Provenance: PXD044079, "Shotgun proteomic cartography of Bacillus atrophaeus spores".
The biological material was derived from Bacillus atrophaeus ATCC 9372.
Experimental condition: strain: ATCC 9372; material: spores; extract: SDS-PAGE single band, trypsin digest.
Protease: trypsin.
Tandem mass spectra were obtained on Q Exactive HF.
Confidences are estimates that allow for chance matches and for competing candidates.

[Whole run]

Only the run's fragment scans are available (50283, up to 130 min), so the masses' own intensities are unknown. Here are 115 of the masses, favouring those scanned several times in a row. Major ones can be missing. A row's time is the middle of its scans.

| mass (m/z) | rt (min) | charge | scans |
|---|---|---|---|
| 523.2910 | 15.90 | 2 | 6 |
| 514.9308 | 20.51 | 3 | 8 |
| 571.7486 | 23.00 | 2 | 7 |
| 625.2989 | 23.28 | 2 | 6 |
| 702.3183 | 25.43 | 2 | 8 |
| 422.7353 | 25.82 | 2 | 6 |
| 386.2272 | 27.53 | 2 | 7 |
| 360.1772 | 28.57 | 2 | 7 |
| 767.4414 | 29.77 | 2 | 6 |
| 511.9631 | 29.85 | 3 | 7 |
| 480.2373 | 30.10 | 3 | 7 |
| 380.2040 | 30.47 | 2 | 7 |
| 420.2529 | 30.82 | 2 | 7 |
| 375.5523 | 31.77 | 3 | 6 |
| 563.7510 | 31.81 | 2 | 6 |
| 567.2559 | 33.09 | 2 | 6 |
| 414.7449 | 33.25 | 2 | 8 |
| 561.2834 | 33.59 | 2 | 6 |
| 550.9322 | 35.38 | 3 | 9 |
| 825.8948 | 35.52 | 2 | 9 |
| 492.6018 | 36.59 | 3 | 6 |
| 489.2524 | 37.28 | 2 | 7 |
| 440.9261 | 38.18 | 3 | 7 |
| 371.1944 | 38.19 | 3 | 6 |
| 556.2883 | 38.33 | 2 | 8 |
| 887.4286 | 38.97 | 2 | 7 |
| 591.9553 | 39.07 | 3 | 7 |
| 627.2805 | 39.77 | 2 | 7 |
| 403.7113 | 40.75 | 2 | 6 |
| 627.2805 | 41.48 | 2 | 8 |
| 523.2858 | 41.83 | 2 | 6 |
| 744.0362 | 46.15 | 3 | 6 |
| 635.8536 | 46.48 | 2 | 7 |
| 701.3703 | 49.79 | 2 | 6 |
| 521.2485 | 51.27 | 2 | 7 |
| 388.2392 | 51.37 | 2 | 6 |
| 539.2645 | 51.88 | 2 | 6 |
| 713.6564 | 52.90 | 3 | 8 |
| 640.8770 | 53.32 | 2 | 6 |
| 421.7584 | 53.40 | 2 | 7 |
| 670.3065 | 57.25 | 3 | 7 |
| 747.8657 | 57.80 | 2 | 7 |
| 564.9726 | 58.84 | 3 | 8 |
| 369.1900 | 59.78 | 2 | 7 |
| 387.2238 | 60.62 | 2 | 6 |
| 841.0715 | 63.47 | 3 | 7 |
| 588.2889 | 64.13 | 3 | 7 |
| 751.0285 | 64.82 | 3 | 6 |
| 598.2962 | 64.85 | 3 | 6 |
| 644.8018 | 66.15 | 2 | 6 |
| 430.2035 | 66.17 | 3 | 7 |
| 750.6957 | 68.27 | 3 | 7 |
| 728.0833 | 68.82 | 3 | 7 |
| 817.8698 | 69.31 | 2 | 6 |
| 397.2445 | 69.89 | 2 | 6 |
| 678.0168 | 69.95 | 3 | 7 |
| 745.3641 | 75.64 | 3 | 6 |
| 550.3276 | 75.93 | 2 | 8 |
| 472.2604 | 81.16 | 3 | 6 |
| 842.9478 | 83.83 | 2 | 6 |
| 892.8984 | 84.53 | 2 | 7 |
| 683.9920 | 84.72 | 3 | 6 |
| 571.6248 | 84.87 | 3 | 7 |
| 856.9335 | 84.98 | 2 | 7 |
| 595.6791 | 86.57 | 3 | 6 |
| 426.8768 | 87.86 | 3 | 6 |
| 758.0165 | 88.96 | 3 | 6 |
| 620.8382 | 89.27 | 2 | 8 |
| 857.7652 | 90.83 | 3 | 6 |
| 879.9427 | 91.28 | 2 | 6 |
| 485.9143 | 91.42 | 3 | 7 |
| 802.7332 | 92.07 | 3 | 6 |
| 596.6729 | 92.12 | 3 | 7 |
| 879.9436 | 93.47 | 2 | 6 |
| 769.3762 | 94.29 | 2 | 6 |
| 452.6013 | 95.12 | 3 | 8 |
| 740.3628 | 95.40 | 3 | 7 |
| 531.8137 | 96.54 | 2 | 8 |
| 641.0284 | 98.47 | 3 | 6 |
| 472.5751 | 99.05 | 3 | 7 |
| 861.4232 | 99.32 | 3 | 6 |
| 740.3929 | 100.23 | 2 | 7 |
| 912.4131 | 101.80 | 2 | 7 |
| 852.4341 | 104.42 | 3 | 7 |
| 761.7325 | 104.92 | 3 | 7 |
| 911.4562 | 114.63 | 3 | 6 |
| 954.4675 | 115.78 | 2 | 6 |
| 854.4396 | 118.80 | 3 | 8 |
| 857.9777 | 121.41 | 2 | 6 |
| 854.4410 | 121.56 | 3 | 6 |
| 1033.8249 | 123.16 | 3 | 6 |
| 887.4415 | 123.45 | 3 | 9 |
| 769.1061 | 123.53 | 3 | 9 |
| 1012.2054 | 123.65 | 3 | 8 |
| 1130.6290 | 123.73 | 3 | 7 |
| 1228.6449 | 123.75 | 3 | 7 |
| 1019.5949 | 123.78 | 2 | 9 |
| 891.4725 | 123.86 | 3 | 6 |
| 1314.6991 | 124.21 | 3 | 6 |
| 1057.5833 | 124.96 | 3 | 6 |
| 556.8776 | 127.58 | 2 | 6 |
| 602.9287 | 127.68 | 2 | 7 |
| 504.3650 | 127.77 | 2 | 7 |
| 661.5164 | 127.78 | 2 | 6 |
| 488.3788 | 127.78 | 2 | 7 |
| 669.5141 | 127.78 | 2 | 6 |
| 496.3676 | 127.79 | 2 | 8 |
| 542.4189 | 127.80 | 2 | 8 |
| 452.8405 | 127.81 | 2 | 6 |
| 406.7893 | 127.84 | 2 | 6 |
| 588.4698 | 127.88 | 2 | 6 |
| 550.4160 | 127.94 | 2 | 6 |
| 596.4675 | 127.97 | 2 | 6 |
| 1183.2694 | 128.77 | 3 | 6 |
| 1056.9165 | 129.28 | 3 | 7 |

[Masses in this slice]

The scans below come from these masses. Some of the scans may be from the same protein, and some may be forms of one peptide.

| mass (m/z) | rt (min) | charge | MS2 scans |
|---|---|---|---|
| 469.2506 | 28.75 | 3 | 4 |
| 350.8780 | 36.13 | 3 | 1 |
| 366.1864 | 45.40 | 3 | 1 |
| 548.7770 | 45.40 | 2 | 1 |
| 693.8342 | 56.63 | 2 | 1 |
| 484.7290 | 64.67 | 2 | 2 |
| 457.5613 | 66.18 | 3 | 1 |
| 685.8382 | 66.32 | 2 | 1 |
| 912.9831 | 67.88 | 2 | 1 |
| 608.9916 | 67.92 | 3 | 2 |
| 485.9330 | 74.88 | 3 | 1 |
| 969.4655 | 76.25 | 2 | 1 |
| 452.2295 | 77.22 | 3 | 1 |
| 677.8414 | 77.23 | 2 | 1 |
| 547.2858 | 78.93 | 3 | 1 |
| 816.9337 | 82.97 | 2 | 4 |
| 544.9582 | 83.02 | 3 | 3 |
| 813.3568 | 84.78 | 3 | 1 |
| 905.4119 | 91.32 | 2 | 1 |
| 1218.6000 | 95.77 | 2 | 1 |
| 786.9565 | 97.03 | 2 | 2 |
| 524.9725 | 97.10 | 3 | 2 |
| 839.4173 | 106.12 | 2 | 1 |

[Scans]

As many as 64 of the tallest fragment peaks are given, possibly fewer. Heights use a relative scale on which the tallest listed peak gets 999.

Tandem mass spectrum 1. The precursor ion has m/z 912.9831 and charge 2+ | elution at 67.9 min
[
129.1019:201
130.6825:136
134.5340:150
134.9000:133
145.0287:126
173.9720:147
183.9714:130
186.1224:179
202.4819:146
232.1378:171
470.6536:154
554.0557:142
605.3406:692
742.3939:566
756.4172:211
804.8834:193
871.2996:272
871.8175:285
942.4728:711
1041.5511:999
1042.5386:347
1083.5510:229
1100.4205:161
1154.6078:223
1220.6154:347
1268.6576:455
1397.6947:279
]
Proposed peptides: {"GKELENIVAEHPLYGR": "high, 98%"}
Source protein: Isoleucine--tRNA ligase (ileS, A0ABM5LW45)
What each peak is: 186.1224 (b2+), 232.1378 (y2+), 605.3406 (y5+), 742.3939 (y6+), 942.4728 (y8+), 1041.5511 (y9+), 1083.5510 (b10+), 1154.6078 (y10+), 1220.6154 (b11+), 1268.6576 (y11+), 1397.6947 (y12+)

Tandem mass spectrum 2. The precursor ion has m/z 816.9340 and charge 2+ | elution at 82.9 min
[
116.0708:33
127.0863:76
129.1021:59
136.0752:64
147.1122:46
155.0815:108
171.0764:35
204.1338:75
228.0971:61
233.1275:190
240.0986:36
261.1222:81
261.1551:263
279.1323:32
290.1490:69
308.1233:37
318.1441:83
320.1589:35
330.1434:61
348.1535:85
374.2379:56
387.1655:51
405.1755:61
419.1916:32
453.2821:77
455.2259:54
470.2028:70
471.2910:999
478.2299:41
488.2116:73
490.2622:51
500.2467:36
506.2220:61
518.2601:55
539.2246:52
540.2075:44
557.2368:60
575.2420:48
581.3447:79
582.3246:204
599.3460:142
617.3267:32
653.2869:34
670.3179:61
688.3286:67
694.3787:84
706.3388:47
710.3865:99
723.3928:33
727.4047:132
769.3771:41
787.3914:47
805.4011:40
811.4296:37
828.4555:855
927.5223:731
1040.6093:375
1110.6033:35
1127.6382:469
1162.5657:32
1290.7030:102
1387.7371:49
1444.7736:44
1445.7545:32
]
Proposed peptides: {"STGPYSLVTQQPLGGK": "high, 99%"}
Source protein: DNA-directed RNA polymerase subunit beta (rpoB, A0ABM5M3Q1)
What each peak is: 127.0863 (internal-GP-CO), 129.1021 (y1-H2O+), 136.0752 (Y immonium), 147.1122 (y1+), 155.0815 (internal-GP), 171.0764 (b2-H2O+), 204.1338 (y2+), 228.0971 (b3-H2O+), 233.1275 (internal-PY-CO), 261.1222 (internal-PY), 261.1551 (y3+), 318.1441 (internal-GPY), 330.1434 (internal-PYS-H2O), 348.1535 (internal-PYS), 374.2379 (y4+), 405.1755 (internal-GPYS), 419.1916 (internal-TGPY), 455.2259 (internal-TQQP), 471.2910 (y5+), 478.2299 (a5+), 488.2116 (b5-H2O+), 506.2220 (b5+), 575.2420 (b6-H2O+), 582.3246 (y6-NH3+), 599.3460 (y6+), 688.3286 (b7-H2O+), 694.3787 (y13++), 706.3388 (b7+), 710.3865 (y7-NH3+), 727.4047 (y7+), 787.3914 (b8-H2O+), 805.4011 (b8+), 811.4296 (y8-NH3+), 828.4555 (y8+), 927.5223 (y9+), 1040.6093 (y10+), 1110.6033 (y11-NH3+), 1127.6382 (y11+), 1162.5657 (b11+), 1290.7030 (y12+), 1444.7736 (y14+)

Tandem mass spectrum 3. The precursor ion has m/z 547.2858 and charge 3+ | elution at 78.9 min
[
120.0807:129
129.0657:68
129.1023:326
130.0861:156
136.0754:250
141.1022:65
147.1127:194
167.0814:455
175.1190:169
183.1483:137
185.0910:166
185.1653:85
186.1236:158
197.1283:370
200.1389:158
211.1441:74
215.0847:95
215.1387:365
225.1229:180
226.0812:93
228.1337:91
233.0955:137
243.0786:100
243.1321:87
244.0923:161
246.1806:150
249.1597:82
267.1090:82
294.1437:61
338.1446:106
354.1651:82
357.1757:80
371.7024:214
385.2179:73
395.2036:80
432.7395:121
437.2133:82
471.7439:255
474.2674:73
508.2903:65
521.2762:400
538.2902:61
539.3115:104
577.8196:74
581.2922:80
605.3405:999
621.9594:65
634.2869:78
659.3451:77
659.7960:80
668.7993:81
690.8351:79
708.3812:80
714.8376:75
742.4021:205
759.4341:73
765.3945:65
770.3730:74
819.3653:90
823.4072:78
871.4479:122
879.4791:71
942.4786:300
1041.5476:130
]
Compared with scan 1, the neutral mass is about 185.12 Da lighter. Recurring here: that scan's y5+, y6+, y8+ and y9+.
Proposed peptides: {"ELENIVAEHPLYGR": "high, 99%"}
Source protein: Isoleucine--tRNA ligase (ileS, A0ABM5LW45)
What each peak is: 136.0754 (Y immonium), 175.1190 (y1+), 183.1483 (internal-PL-CO), 200.1389 (internal-NI-CO), 211.1441 (internal-PL), 215.1387 (a2+), 225.1229 (b2-H2O+), 226.0812 (internal-EN-H2O), 228.1337 (internal-NI), 243.1321 (b2+), 244.0923 (internal-EN), 267.1090 (internal-EH), 338.1446 (internal-AEH), 354.1651 (b3-H2O+), 357.1757 (internal-LEN), 371.7024 (y6++), 395.2036 (y3+), 437.2133 (internal-VAEH), 471.7439 (y8++), 508.2903 (y4+), 521.2762 (y9++), 577.8196 (y10++), 581.2922 (b5-H2O+), 605.3405 (y5+), 742.4021 (y6+), 871.4479 (y7+), 942.4786 (y8+), 1041.5476 (y9+)

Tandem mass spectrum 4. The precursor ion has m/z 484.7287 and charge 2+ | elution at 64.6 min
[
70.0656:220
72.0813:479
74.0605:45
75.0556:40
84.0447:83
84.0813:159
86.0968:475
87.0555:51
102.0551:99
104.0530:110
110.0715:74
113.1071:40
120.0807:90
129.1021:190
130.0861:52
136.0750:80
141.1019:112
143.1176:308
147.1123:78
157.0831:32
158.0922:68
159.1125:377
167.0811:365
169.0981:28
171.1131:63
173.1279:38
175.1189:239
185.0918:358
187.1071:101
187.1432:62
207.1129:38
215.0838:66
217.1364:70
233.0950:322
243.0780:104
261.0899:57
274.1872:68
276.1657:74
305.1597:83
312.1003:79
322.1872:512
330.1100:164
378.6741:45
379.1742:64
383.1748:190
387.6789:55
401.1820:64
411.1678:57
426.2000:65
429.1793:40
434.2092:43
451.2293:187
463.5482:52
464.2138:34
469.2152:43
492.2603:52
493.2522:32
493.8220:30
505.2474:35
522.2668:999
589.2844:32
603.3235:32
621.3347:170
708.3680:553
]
Proposed peptides: {"EMSVAEFR": "high, 99%"}
Source protein: Isoleucine--tRNA ligase (ileS, A0ABM5LW45)
What each peak is: 72.0813 (V immonium), 84.0447 (E-H2O immonium), 102.0551 (a1+), 104.0530 (M immonium), 120.0807 (F immonium), 143.1176 (internal-VA-CO), 158.0922 (y1-NH3+), 159.1125 (internal-SV-CO), 169.0981 (internal-SV-H2O), 171.1131 (internal-VA), 175.1189 (y1+), 187.1071 (internal-SV), 233.0950 (a2+), 243.0780 (b2-H2O+), 261.0899 (b2+), 305.1597 (y2-NH3+), 322.1872 (y2+), 330.1100 (b3-H2O+), 429.1793 (b4-H2O+), 451.2293 (y3+), 522.2668 (y4+), 603.3235 (y5-H2O+), 621.3347 (y5+), 708.3680 (y6+)

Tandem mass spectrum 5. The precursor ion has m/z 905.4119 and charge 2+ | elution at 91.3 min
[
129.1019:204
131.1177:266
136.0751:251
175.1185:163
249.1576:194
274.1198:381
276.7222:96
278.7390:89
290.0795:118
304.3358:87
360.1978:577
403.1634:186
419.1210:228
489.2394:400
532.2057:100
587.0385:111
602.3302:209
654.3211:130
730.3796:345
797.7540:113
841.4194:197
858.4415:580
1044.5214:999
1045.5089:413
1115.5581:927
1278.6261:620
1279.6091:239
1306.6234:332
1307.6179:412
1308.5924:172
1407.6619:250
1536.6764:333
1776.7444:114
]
Proposed peptides: {"LC[+57.0215]EEYAWQQIEGQR": "high, 99%"}
Source protein: Isoleucine--tRNA ligase (ileS, A0ABM5LW45)
What each peak is: 136.0751 (Y immonium), 175.1185 (y1+), 274.1198 (b2+), 290.0795 (internal-C[+57.0215]E), 360.1978 (y3+), 403.1634 (b3+), 419.1210 (internal-C[+57.0215]EE), 489.2394 (y4+), 532.2057 (b4+), 602.3302 (y5+), 730.3796 (y6+), 841.4194 (y7-NH3+), 858.4415 (y7+), 1044.5214 (y8+), 1115.5581 (y9+), 1278.6261 (y10+), 1407.6619 (y11+)

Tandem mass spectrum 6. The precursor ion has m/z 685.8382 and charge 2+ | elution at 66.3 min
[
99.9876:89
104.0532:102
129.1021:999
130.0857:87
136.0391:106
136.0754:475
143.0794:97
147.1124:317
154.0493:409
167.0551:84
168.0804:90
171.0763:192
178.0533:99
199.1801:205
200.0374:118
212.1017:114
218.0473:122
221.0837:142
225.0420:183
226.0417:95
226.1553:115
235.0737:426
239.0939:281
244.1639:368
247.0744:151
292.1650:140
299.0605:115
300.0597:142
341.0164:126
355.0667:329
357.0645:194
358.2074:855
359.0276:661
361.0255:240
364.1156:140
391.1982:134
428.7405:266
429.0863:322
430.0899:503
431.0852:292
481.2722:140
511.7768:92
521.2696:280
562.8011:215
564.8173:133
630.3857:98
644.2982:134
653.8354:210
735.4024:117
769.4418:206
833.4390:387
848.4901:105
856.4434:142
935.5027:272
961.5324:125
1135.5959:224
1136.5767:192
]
Proposed peptides: {"MDYKDTLLM[+15.9949]PK": "high, 99%"}
Source protein: Isoleucine--tRNA ligase (ileS, A0ABM5LW45)
What each peak is: 104.0532 (M immonium), 129.1021 (y1-H2O+), 130.0857 (y1-NH3+), 136.0754 (Y immonium), 147.1124 (y1+), 226.1553 (y2-H2O+), 244.1639 (y2+), 247.0744 (b2+), 391.1982 (y3+), 481.2722 (y8++), 562.8011 (y9++), 653.8354 (p-CH4SO++), 769.4418 (y7-CH4SO+), 833.4390 (y7+), 961.5324 (y8+)
Another precursor seems to contribute: SM[+15.9949]EASLTLYPNK, 2+, precursor 685.34. Ions: 235.0737 (b2+), 358.2074 (y3+), 364.1156 (b3+), 521.2696 (y4+), 735.4024 (y6+), 1135.5959 (y10+)

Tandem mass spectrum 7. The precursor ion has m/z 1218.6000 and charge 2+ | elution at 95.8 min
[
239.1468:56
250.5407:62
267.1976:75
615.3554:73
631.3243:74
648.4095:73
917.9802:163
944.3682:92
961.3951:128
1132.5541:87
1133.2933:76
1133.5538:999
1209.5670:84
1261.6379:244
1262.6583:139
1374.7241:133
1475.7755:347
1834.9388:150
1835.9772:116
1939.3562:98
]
Proposed peptides: {"GDWENPYVTLKPEYEAQQIR": "fairly high, 90%"}
Source protein: Isoleucine--tRNA ligase (ileS, A0ABM5LW45)
What each peak is: 615.3554 (y5+), 631.3243 (y10++), 917.9802 (y15++), 944.3682 (b8-NH3+), 961.3951 (b8+), 1132.5541 (y18++), 1133.5538 (y9+), 1209.5670 (p-H2O++), 1261.6379 (y10+), 1374.7241 (y11+), 1475.7755 (y12+), 1834.9388 (y15+)

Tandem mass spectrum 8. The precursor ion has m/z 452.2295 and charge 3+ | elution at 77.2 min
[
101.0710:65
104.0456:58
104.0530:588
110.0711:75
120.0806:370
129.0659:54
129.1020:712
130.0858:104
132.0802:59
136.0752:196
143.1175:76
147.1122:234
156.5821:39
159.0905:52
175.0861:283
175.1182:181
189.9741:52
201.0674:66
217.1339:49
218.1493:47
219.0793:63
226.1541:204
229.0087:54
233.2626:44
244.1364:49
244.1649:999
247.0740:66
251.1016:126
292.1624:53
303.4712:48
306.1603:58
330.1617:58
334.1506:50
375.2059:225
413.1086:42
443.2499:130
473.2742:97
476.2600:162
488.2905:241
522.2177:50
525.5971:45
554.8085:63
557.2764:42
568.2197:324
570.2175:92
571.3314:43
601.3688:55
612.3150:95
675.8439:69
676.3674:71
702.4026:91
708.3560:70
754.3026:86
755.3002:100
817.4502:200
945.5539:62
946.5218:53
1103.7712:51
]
Relative to scan 6, the neutral mass is about 16.00 Da lighter. The peaks in common include scan 6's b2+, y1+ and y2+. Shifted by that mass, divided by the ion's charge: that scan's y3+ to 375.2059, y7+ to 817.4502, y8+ to 945.5539, y8++ to 473.2742, y9++ to 554.8085.
Proposed peptides: {"MDYKDTLLMPK": "high, 99%"}
Source protein: Isoleucine--tRNA ligase (ileS, A0ABM5LW45)
What each peak is: 104.0530 (M immonium), 129.1020 (y1-H2O+), 130.0858 (y1-NH3+), 136.0752 (Y immonium), 147.1122 (y1+), 219.0793 (a2+), 226.1541 (y2-H2O+), 244.1649 (y2+), 247.0740 (b2+), 292.1624 (internal-YK), 375.2059 (y3+), 443.2499 (internal-DTLL), 473.2742 (y8++), 488.2905 (y4+), 522.2177 (internal-DYKD), 554.8085 (y9++), 601.3688 (y5+), 612.3150 (y10++), 754.3026 (b6+), 817.4502 (y7+), 945.5539 (y8+)

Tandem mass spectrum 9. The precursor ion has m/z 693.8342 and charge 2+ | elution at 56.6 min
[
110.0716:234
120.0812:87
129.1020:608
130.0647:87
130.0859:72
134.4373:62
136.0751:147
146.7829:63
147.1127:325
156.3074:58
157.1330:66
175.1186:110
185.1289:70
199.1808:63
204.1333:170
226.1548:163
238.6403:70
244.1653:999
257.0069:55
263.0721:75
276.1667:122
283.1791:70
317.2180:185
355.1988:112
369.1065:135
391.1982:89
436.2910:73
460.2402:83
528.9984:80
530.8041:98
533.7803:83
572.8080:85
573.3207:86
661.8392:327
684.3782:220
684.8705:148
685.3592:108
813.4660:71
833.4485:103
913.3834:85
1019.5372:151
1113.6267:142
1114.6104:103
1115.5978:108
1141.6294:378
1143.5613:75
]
Against scan 6, the neutral mass is about 15.99 Da heavier. Shared peaks include scan 6's y1+, y2+, y3+ and y7+. Moved by the same mass: scan 6's b2+ to 263.0721.
Proposed peptides: {"M[+15.9949]DYKDTLLM[+15.9949]PK": "high, 99%"}
Source protein: Isoleucine--tRNA ligase (ileS, A0ABM5LW45)
What each peak is: 129.1020 (y1-H2O+), 130.0859 (y1-NH3+), 136.0751 (Y immonium), 147.1127 (y1+), 226.1548 (y2-H2O+), 244.1653 (y2+), 263.0721 (b2+), 391.1982 (y3+), 661.8392 (p-CH4SO++), 833.4485 (y7+)

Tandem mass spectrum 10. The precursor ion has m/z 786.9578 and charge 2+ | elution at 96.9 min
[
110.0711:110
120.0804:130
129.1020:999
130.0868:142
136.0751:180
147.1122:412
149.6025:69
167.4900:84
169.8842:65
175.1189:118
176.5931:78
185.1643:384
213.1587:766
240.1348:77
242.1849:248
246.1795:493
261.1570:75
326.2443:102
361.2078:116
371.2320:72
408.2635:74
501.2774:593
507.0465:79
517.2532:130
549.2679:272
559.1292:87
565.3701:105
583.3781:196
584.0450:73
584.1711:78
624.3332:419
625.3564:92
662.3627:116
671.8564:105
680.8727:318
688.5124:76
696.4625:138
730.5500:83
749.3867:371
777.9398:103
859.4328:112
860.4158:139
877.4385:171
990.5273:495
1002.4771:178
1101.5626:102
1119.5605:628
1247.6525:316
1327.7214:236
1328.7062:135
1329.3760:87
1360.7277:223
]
Proposed peptides: {"VLIKELQSLGMDVK": "high, 99%"}
Source protein: DNA-directed RNA polymerase subunit beta (rpoB, A0ABM5M3Q1)
What each peak is: 129.1020 (y1-H2O+), 130.0868 (y1-NH3+), 147.1122 (y1+), 185.1643 (a2+), 213.1587 (b2+), 242.1849 (internal-IK), 246.1795 (y2+), 326.2443 (b3+), 361.2078 (y3+), 549.2679 (y5+), 565.3701 (b5-H2O+), 583.3781 (b5+), 624.3332 (y11++), 662.3627 (y6+), 680.8727 (y12++), 696.4625 (b6+), 749.3867 (y7+), 777.9398 (p-H2O++), 859.4328 (y8-H2O+), 860.4158 (y8-NH3+), 877.4385 (y8+), 990.5273 (y9+), 1101.5626 (y10-H2O+), 1119.5605 (y10+), 1247.6525 (y11+), 1327.7214 (b12+), 1360.7277 (y12+)

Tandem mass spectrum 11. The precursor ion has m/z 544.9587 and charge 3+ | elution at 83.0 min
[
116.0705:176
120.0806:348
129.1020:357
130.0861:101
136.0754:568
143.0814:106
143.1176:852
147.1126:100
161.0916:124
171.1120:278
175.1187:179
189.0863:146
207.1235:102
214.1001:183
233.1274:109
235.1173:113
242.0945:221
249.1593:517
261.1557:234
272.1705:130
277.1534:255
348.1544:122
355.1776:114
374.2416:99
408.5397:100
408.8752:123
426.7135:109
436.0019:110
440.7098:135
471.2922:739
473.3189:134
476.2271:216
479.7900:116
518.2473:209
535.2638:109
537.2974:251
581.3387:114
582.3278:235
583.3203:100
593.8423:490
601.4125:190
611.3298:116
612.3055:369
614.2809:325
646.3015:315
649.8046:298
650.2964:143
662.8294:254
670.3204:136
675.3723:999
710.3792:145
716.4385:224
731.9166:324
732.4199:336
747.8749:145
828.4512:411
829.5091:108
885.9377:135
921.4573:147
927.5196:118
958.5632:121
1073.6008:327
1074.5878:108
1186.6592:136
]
The same neutral mass as scan 2, at another charge and at about the same time. The peaks in common include that scan's y1+, y3+, y4+, y5+, y8+ and y9+.
Proposed peptides: {"STGPYSLVTQQPLGGK": "fairly high, 90%"}
Source protein: DNA-directed RNA polymerase subunit beta (rpoB, A0ABM5M3Q1)
What each peak is: 129.1020 (y1-H2O+), 130.0861 (y1-NH3+), 136.0754 (Y immonium), 147.1126 (y1+), 161.0916 (a2+), 189.0863 (b2+), 261.1557 (y3+), 348.1544 (internal-PYS), 374.2416 (y4+), 471.2922 (y5+), 582.3278 (y6-NH3+), 710.3792 (y7-NH3+), 828.4512 (y8+), 927.5196 (y9+)
Another precursor seems to contribute: GIIYIDEIDKVARK, 3+, precursor 544.98. Ions: 171.1120 (b2+), 473.3189 (y4+), 601.4125 (y5+), 675.3723 (b6+), 716.4385 (y6+), 958.5632 (y8+), 1073.6008 (y9+)

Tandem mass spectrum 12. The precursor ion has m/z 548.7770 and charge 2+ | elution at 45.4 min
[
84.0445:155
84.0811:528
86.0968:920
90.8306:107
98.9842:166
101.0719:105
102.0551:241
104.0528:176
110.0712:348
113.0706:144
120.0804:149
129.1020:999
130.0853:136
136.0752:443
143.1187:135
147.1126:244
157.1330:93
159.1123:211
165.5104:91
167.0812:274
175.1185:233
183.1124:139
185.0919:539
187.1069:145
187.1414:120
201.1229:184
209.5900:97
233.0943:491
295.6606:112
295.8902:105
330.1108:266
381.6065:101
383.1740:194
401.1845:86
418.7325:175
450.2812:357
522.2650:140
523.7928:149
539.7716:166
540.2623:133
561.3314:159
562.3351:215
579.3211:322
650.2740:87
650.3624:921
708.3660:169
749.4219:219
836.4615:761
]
Compared with scan 4, the neutral mass is about 128.10 Da heavier. Moved by the same mass: scan 4's y2+ to 450.2812 (y3+ here), y3+ to 579.3211 (y4+ here), y4+ to 650.3624 (y5+ here), y5+ to 749.4219 (y6+ here), y6+ to 836.4615 (y7+ here).
Proposed peptides: {"EMSVAEFRK": "high, 99%"}
Source protein: Isoleucine--tRNA ligase (ileS, A0ABM5LW45)
What each peak is: 84.0445 (E-H2O immonium), 84.0811 (K-NH3 immonium), 102.0551 (a1+), 104.0528 (M immonium), 120.0804 (F immonium), 129.1020 (y1-H2O+), 130.0853 (y1-NH3+), 147.1126 (y1+), 233.0943 (a2+), 330.1108 (b3-H2O+), 418.7325 (y7++), 450.2812 (y3+), 539.7716 (p-H2O++), 540.2623 (p-NH3++), 579.3211 (y4+), 650.3624 (y5+), 749.4219 (y6+), 836.4615 (y7+)

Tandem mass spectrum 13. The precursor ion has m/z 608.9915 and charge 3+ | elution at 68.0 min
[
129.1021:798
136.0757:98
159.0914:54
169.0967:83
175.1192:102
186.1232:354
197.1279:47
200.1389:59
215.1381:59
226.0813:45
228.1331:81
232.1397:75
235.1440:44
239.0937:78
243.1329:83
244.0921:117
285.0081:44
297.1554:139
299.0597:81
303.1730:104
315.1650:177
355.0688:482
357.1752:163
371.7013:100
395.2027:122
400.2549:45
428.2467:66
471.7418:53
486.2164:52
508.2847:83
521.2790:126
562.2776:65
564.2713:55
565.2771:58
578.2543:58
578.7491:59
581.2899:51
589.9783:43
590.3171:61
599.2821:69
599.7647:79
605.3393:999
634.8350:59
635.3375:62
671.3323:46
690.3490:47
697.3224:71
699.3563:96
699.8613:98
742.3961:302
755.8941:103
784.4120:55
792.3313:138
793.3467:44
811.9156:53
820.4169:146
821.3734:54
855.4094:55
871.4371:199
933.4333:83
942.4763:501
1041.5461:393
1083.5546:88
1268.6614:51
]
Same neutral mass as scan 1, in a different charge state and at about the same time. Shared peaks include that scan's b2+, b10+, y2+, y5+, y6+, y8+, y9+ and y11+.
Proposed peptides: {"GKELENIVAEHPLYGR": "high, 99%"}
Source protein: Isoleucine--tRNA ligase (ileS, A0ABM5LW45)
What each peak is: 136.0757 (Y immonium), 169.0967 (b2-NH3+), 175.1192 (y1+), 186.1232 (b2+), 200.1389 (internal-NI-CO), 215.1381 (internal-EL-CO), 226.0813 (internal-EN-H2O), 228.1331 (internal-NI), 232.1397 (y2+), 243.1329 (internal-EL), 244.0921 (internal-EN), 297.1554 (b3-H2O+), 303.1730 (y5++), 315.1650 (b3+), 357.1752 (internal-LEN), 371.7013 (y6++), 395.2027 (y3+), 400.2549 (a4+), 428.2467 (b4+), 471.7418 (y8++), 486.2164 (internal-ELEN), 508.2847 (y4+), 521.2790 (y9++), 589.9783 (y15+++), 590.3171 (y15+++ isotope), 605.3393 (y5+), 634.8350 (y11++), 635.3375 (y11++ isotope), 671.3323 (b6+), 690.3490 (y12-H2O++), 699.3563 (y12++), 699.8613 (y12++ isotope), 742.3961 (y6+), 755.8941 (y13++), 784.4120 (b7+), 811.9156 (y14-NH3++), 820.4169 (y14++), 871.4371 (y7+), 942.4763 (y8+), 1041.5461 (y9+), 1083.5546 (b10+), 1268.6614 (y11+)

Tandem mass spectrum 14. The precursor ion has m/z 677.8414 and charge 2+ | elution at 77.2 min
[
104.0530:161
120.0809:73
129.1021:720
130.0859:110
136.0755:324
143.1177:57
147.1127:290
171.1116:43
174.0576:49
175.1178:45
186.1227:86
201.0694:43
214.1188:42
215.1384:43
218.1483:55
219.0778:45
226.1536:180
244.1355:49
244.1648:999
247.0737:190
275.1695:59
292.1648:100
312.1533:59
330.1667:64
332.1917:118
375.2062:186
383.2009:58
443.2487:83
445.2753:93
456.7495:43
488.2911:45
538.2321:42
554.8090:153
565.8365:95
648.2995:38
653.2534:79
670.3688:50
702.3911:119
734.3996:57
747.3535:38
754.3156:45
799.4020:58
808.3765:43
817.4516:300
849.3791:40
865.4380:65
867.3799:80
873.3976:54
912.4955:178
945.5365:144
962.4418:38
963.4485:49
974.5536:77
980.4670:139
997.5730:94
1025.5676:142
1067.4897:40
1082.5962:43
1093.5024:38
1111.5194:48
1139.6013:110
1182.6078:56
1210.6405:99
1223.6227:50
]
The same neutral mass as scan 8, at another charge and at about the same time. Recurring here: that scan's b6+, y1+, y2+, y3+, y4+, y7+, y8+ and y9++.
Proposed peptides: {"MDYKDTLLMPK": "high, 99%"}
Source protein: Isoleucine--tRNA ligase (ileS, A0ABM5LW45)
What each peak is: 104.0530 (M immonium), 129.1021 (y1-H2O+), 130.0859 (y1-NH3+), 136.0755 (Y immonium), 147.1127 (y1+), 215.1384 (internal-TL), 219.0778 (a2+), 226.1536 (y2-H2O+), 244.1648 (y2+), 247.0737 (b2+), 292.1648 (internal-YK), 312.1533 (internal-DTL-H2O), 330.1667 (internal-DTL), 375.2062 (y3+), 443.2487 (internal-DTLL), 488.2911 (y4+), 538.2321 (b4+), 554.8090 (y9++), 653.2534 (b5+), 754.3156 (b6+), 817.4516 (y7+), 849.3791 (b7-H2O+), 867.3799 (b7+), 945.5365 (y8+), 963.4485 (b8-NH3+), 980.4670 (b8+), 1093.5024 (b9-H2O+), 1111.5194 (b9+), 1223.6227 (y10+)

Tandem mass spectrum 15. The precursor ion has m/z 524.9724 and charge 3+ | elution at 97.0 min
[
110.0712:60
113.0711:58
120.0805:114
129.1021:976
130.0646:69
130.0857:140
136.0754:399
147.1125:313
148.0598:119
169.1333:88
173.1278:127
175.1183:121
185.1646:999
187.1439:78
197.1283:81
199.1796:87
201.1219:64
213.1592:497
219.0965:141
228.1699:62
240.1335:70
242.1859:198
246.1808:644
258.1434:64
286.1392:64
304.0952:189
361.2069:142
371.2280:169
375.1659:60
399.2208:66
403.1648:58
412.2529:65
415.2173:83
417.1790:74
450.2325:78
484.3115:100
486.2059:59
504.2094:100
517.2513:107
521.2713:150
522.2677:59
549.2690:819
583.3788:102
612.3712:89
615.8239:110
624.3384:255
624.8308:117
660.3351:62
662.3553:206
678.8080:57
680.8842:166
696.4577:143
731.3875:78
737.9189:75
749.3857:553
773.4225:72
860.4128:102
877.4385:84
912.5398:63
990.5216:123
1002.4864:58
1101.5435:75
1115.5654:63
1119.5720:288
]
Same neutral mass as scan 10, in a different charge state and at about the same time. Shared peaks include scan 10's y5+, y6+, y7+, y8+, y9+, y10+, y11++ and y12++.
Proposed peptides: {"VLIKELQSLGMDVK": "high, 99%"}
Source protein: DNA-directed RNA polymerase subunit beta (rpoB, A0ABM5M3Q1)
What each peak is: 129.1021 (y1-H2O+), 130.0857 (y1-NH3+), 147.1125 (y1+), 173.1278 (internal-SL-CO), 185.1646 (a2+), 201.1219 (internal-SL), 213.1592 (b2+), 228.1699 (y2-H2O+), 240.1335 (internal-KE-H2O), 242.1859 (internal-IK), 246.1808 (y2+), 258.1434 (internal-KE), 304.0952 (internal-GMD), 361.2069 (y3+), 371.2280 (internal-IKE), 403.1648 (internal-GMDV), 417.1790 (internal-LGMD), 484.3115 (internal-LIKE), 549.2690 (y5+), 583.3788 (b5+), 615.8239 (y11-NH3++), 624.3384 (y11++), 662.3553 (y6+), 680.8842 (y12++), 696.4577 (b6+), 749.3857 (y7+), 860.4128 (y8-NH3+), 877.4385 (y8+), 990.5216 (y9+), 1101.5435 (y10-H2O+), 1119.5720 (y10+)

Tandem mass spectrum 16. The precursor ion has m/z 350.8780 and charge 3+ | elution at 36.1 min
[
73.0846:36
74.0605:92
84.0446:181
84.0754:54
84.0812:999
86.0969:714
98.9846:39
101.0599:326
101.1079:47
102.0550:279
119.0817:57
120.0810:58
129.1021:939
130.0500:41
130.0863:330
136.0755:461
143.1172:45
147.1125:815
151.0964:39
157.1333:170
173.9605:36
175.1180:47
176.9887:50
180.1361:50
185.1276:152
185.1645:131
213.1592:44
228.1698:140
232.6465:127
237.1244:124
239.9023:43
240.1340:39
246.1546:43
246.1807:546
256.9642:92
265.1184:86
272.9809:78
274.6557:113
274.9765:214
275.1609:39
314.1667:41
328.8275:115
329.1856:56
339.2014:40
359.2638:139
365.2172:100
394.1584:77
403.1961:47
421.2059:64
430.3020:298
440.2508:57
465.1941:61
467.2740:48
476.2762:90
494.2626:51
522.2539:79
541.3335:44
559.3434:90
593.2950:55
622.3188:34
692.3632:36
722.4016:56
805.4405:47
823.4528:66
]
Proposed peptides: {"VKTYEAIVK": "high, 99%"}
Source protein: DNA-directed RNA polymerase subunit beta (rpoB, A0ABM5M3Q1)
What each peak is: 74.0605 (y1++), 84.0446 (E-H2O immonium), 84.0812 (K-NH3 immonium), 86.0969 (L/I immonium), 101.1079 (K immonium), 102.0550 (E immonium), 129.1021 (y1-H2O+), 130.0863 (y1-NH3+), 136.0755 (Y immonium), 147.1125 (y1+), 157.1333 (internal-AI-CO), 180.1361 (y3++), 185.1276 (internal-AI), 185.1645 (internal-IV-CO), 213.1592 (internal-IV), 228.1698 (b2+), 237.1244 (internal-TY-CO), 246.1807 (y2+), 265.1184 (internal-TY), 359.2638 (y3+), 394.1584 (internal-TYE), 430.3020 (y4+), 465.1941 (internal-TYEA), 467.2740 (y8-H2O++), 476.2762 (y8++), 522.2539 (internal-KTYE), 541.3335 (y5-H2O+), 559.3434 (y5+), 692.3632 (b6+), 722.4016 (y6+), 805.4405 (b7+), 823.4528 (y7+)

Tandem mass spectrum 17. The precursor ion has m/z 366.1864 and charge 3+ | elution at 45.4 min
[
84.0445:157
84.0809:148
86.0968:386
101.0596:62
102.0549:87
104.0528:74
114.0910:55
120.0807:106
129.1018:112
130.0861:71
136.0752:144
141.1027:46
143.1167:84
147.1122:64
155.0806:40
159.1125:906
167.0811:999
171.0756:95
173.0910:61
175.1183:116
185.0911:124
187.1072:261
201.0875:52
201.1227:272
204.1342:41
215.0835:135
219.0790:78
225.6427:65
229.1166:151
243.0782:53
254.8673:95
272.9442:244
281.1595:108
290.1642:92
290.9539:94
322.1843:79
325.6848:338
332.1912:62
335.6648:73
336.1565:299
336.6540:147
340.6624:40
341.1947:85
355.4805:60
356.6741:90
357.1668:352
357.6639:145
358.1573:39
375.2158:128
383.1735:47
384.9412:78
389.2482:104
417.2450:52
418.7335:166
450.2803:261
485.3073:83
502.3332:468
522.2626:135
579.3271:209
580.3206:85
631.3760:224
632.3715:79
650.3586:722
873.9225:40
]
The same neutral mass as scan 12, at another charge and at about the same time. The peaks in common include that scan's y1+, y3+, y4+, y5+ and y7++.
Proposed peptides: {"EMSVAEFRK": "high, 99%"}
Source protein: Isoleucine--tRNA ligase (ileS, A0ABM5LW45)
What each peak is: 84.0445 (E-H2O immonium), 84.0809 (K-NH3 immonium), 102.0549 (a1+), 104.0528 (M immonium), 120.0807 (F immonium), 129.1018 (y1-H2O+), 130.0861 (y1-NH3+), 147.1122 (y1+), 225.6427 (y3++), 243.0782 (b2-H2O+), 281.1595 (y4-H2O++), 290.1642 (y4++), 325.6848 (y5++), 375.2158 (y6++), 418.7335 (y7++), 450.2803 (y3+), 579.3271 (y4+), 650.3586 (y5+)

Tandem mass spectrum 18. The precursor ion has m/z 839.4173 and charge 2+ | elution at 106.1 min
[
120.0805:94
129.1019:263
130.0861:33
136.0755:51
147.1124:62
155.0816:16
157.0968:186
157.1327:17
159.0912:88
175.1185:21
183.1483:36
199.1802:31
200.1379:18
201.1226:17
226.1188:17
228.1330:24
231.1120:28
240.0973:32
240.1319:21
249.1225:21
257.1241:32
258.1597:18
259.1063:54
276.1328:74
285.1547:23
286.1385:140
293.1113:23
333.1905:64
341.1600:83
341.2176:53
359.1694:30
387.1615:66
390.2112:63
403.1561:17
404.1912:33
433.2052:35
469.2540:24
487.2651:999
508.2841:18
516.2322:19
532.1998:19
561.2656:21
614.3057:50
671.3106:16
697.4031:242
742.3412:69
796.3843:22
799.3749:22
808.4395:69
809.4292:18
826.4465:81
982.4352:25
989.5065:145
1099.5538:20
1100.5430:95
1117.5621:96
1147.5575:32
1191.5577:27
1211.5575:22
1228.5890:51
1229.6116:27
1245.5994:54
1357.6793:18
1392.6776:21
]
Proposed peptides: {"GVEFQQYEPIPGWK": "high, 99%"}
Source protein: YncI copper-binding domain-containing protein (BATR1942_20680, A0ABM5M4G1)
What each peak is: 120.0805 (F immonium), 129.1019 (a2+), 130.0861 (y1-NH3+), 136.0755 (Y immonium), 147.1124 (y1+), 155.0816 (internal-PG), 157.0968 (b2+), 159.0912 (W immonium), 257.1241 (internal-QQ), 276.1328 (internal-FQ), 286.1385 (b3+), 293.1113 (internal-YE), 333.1905 (y2+), 341.1600 (internal-PGW), 390.2112 (y3+), 404.1912 (internal-FQQ), 433.2052 (b4+), 469.2540 (y4-H2O+), 487.2651 (y4+), 561.2656 (b5+), 614.3057 (y10-H2O++), 671.3106 (b6-H2O+), 697.4031 (y6+), 808.4395 (y7-H2O+), 826.4465 (y7+), 989.5065 (y8+), 1099.5538 (y9-H2O+), 1100.5430 (y9-NH3+), 1117.5621 (y9+), 1191.5577 (b10+), 1228.5890 (y10-NH3+), 1392.6776 (y11+)

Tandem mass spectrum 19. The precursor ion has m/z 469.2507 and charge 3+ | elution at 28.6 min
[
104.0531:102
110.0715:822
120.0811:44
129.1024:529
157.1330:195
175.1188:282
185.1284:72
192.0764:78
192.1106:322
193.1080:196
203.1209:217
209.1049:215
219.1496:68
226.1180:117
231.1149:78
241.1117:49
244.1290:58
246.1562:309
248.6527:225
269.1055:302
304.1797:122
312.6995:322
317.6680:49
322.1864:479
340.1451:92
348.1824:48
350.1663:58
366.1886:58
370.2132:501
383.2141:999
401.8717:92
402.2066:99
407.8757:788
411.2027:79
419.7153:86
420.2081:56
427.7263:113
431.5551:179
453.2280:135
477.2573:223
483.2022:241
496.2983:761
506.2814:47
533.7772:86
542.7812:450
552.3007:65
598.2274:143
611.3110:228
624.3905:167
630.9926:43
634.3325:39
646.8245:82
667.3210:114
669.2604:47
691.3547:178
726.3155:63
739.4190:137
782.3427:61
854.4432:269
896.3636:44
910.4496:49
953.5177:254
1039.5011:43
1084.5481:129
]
Proposed peptides: {"LAHMVDDKLHAR": "high, 99%"}
Source protein: DNA-directed RNA polymerase subunit beta (rpoB, A0ABM5M3Q1)
What each peak is: 104.0531 (M immonium), 110.0715 (H immonium), 157.1330 (a2+), 175.1188 (y1+), 185.1284 (b2+), 192.1106 (y3++), 203.1209 (internal-MV-CO), 209.1049 (internal-AH), 231.1149 (internal-MV), 241.1117 (internal-HM-CO), 244.1290 (internal-DK), 246.1562 (y2+), 248.6527 (y4++), 269.1055 (internal-HM), 304.1797 (b3-H2O+), 312.6995 (y5++), 322.1864 (b3+), 340.1451 (internal-AHM), 366.1886 (y3-NH3+), 370.2132 (y6++), 383.2141 (y3+), 407.8757 (y10+++), 427.7263 (y7++), 431.5551 (y11+++), 453.2280 (b4+), 477.2573 (y8++), 483.2022 (internal-HMVD), 496.2983 (y4+), 533.7772 (y9-H2O++), 542.7812 (y9++), 552.3007 (b5+), 611.3110 (y10++), 624.3905 (y5+), 646.8245 (y11++), 667.3210 (b6+), 739.4190 (y6+), 782.3427 (b7+), 854.4432 (y7+), 910.4496 (b8+), 953.5177 (y8+), 1084.5481 (y9+)

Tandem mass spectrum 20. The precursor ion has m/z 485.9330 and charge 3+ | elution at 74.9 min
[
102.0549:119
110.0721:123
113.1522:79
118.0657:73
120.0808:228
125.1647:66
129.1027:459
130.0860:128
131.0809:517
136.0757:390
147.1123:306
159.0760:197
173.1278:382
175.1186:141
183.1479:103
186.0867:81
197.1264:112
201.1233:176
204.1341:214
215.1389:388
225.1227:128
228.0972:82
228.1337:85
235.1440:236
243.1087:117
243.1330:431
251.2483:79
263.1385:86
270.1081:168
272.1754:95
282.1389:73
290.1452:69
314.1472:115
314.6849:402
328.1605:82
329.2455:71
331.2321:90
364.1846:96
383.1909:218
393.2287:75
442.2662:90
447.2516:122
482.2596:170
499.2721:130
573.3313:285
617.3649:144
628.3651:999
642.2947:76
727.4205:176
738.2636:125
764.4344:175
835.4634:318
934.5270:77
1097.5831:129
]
Proposed peptides: {"SASIYVAFAVKDGK": "high, 99%"}
Source protein: Isoleucine--tRNA ligase (ileS, A0ABM5LW45)
What each peak is: 120.0808 (F immonium), 129.1027 (y1-H2O+), 130.0860 (y1-NH3+), 131.0809 (a2+), 136.0757 (Y immonium), 147.1123 (y1+), 159.0760 (b2+), 204.1341 (y2+), 228.0972 (b3-H2O+), 364.1846 (internal-SIY), 447.2516 (y4+), 617.3649 (y6+), 764.4344 (y7+), 835.4634 (y8+), 934.5270 (y9+), 1097.5831 (y10+)

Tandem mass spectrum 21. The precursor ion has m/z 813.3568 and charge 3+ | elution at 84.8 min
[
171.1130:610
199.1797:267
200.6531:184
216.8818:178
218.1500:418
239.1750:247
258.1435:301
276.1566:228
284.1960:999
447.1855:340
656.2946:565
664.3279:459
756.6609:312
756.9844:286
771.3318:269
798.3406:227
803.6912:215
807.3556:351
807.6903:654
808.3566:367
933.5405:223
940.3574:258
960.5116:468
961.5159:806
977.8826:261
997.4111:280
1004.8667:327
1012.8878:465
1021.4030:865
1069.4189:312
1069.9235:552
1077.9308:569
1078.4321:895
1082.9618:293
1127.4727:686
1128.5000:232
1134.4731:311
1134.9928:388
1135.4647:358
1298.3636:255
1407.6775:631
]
Proposed peptides: unidentified

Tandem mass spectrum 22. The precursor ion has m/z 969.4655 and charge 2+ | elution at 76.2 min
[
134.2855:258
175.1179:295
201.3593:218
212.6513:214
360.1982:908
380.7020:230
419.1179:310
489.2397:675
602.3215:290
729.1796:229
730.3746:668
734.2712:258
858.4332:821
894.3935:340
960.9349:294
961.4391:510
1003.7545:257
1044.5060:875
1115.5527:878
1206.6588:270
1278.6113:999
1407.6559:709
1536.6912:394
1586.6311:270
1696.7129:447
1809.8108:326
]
Compared with scan 5, the neutral mass is about 128.11 Da heavier. The peaks in common include scan 5's y4+, y5+, y6+, y7+, y8+, y9+, y10+ and y11+.
Proposed peptides: {"KLC[+57.0215]EEYAWQQIEGQR": "high, 99%"}
Source protein: Isoleucine--tRNA ligase (ileS, A0ABM5LW45)
What each peak is: 175.1179 (y1+), 360.1982 (y3+), 419.1179 (internal-C[+57.0215]EE), 489.2397 (y4+), 602.3215 (y5+), 730.3746 (y6+), 858.4332 (y7+), 894.3935 (b7+), 960.9349 (p-NH3++), 961.4391 (p-NH3++ isotope), 1044.5060 (y8+), 1115.5527 (y9+), 1278.6113 (y10+), 1407.6559 (y11+), 1536.6912 (y12+), 1696.7129 (y13+), 1809.8108 (y14+)

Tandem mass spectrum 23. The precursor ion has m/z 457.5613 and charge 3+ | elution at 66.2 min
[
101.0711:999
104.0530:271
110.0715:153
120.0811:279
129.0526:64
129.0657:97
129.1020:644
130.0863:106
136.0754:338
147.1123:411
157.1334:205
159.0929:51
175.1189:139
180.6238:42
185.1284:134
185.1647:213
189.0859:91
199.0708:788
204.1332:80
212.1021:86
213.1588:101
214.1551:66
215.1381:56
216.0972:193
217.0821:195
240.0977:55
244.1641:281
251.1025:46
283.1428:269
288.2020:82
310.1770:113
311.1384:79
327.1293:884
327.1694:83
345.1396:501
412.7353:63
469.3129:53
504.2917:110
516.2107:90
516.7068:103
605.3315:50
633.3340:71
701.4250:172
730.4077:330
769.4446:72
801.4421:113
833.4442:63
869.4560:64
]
Same neutral mass as scan 6, in a different charge state and at about the same time. Recurring here: that scan's y1+, y2+ and y7+.
Proposed peptides: {"MDYKDTLLM[+15.9949]PK": "high, 98%"}
Source protein: Isoleucine--tRNA ligase (ileS, A0ABM5LW45)
What each peak is: 104.0530 (M immonium), 129.1020 (y1-H2O+), 130.0863 (y1-NH3+), 136.0754 (Y immonium), 147.1123 (y1+), 244.1641 (y2+), 327.1293 (b5++), 504.2917 (y4+), 769.4446 (y7-CH4SO+), 833.4442 (y7+)

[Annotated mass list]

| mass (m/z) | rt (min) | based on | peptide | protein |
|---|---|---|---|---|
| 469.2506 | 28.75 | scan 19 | LAHMVDDKLHAR | rpoB |
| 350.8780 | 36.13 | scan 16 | VKTYEAIVK | rpoB |
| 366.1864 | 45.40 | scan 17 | EMSVAEFRK | ileS |
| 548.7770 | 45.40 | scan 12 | EMSVAEFRK | ileS |
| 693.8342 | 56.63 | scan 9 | M[+15.9949]DYKDTLLM[+15.9949]PK | ileS |
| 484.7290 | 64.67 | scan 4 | EMSVAEFR | ileS |
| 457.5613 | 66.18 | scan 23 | MDYKDTLLM[+15.9949]PK | ileS |
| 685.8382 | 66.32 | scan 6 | MDYKDTLLM[+15.9949]PK | ileS |
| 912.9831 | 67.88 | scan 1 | GKELENIVAEHPLYGR | ileS |
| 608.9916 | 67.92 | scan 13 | GKELENIVAEHPLYGR | ileS |
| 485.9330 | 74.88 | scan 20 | SASIYVAFAVKDGK | ileS |
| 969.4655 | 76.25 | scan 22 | KLC[+57.0215]EEYAWQQIEGQR | ileS |
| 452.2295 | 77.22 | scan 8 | MDYKDTLLMPK | ileS |
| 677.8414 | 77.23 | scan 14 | MDYKDTLLMPK | ileS |
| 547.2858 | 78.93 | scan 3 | ELENIVAEHPLYGR | ileS |
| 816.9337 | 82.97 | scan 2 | STGPYSLVTQQPLGGK | rpoB |
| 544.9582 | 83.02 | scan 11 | STGPYSLVTQQPLGGK | rpoB |
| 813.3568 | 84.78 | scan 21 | unlabelled | - |
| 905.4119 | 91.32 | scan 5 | LC[+57.0215]EEYAWQQIEGQR | ileS |
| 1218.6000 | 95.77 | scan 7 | GDWENPYVTLKPEYEAQQIR | ileS |
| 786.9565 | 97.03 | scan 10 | VLIKELQSLGMDVK | rpoB |
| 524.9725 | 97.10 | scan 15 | VLIKELQSLGMDVK | rpoB |
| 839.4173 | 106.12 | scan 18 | GVEFQQYEPIPGWK | YncI copper-binding domain-containing protein (A0ABM5M4G1) |

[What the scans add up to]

- Scans 1, 3, 4, 5, 6, 7, 8, 9, 12, 13, 14, 17, 20, 22 and 23: 9 peptides of Isoleucine--tRNA ligase (ileS, A0ABM5LW45). These scans cover residues 1-11, 115-137, 147-166, 206-219 and 289-304 of its 920 residues.
- Scans 2, 10, 11, 15, 16 and 19: 4 peptides of DNA-directed RNA polymerase subunit beta (rpoB, A0ABM5M3Q1). These scans cover residues 1040-1067, 1107-1115 and 1130-1143 of its 1194 residues.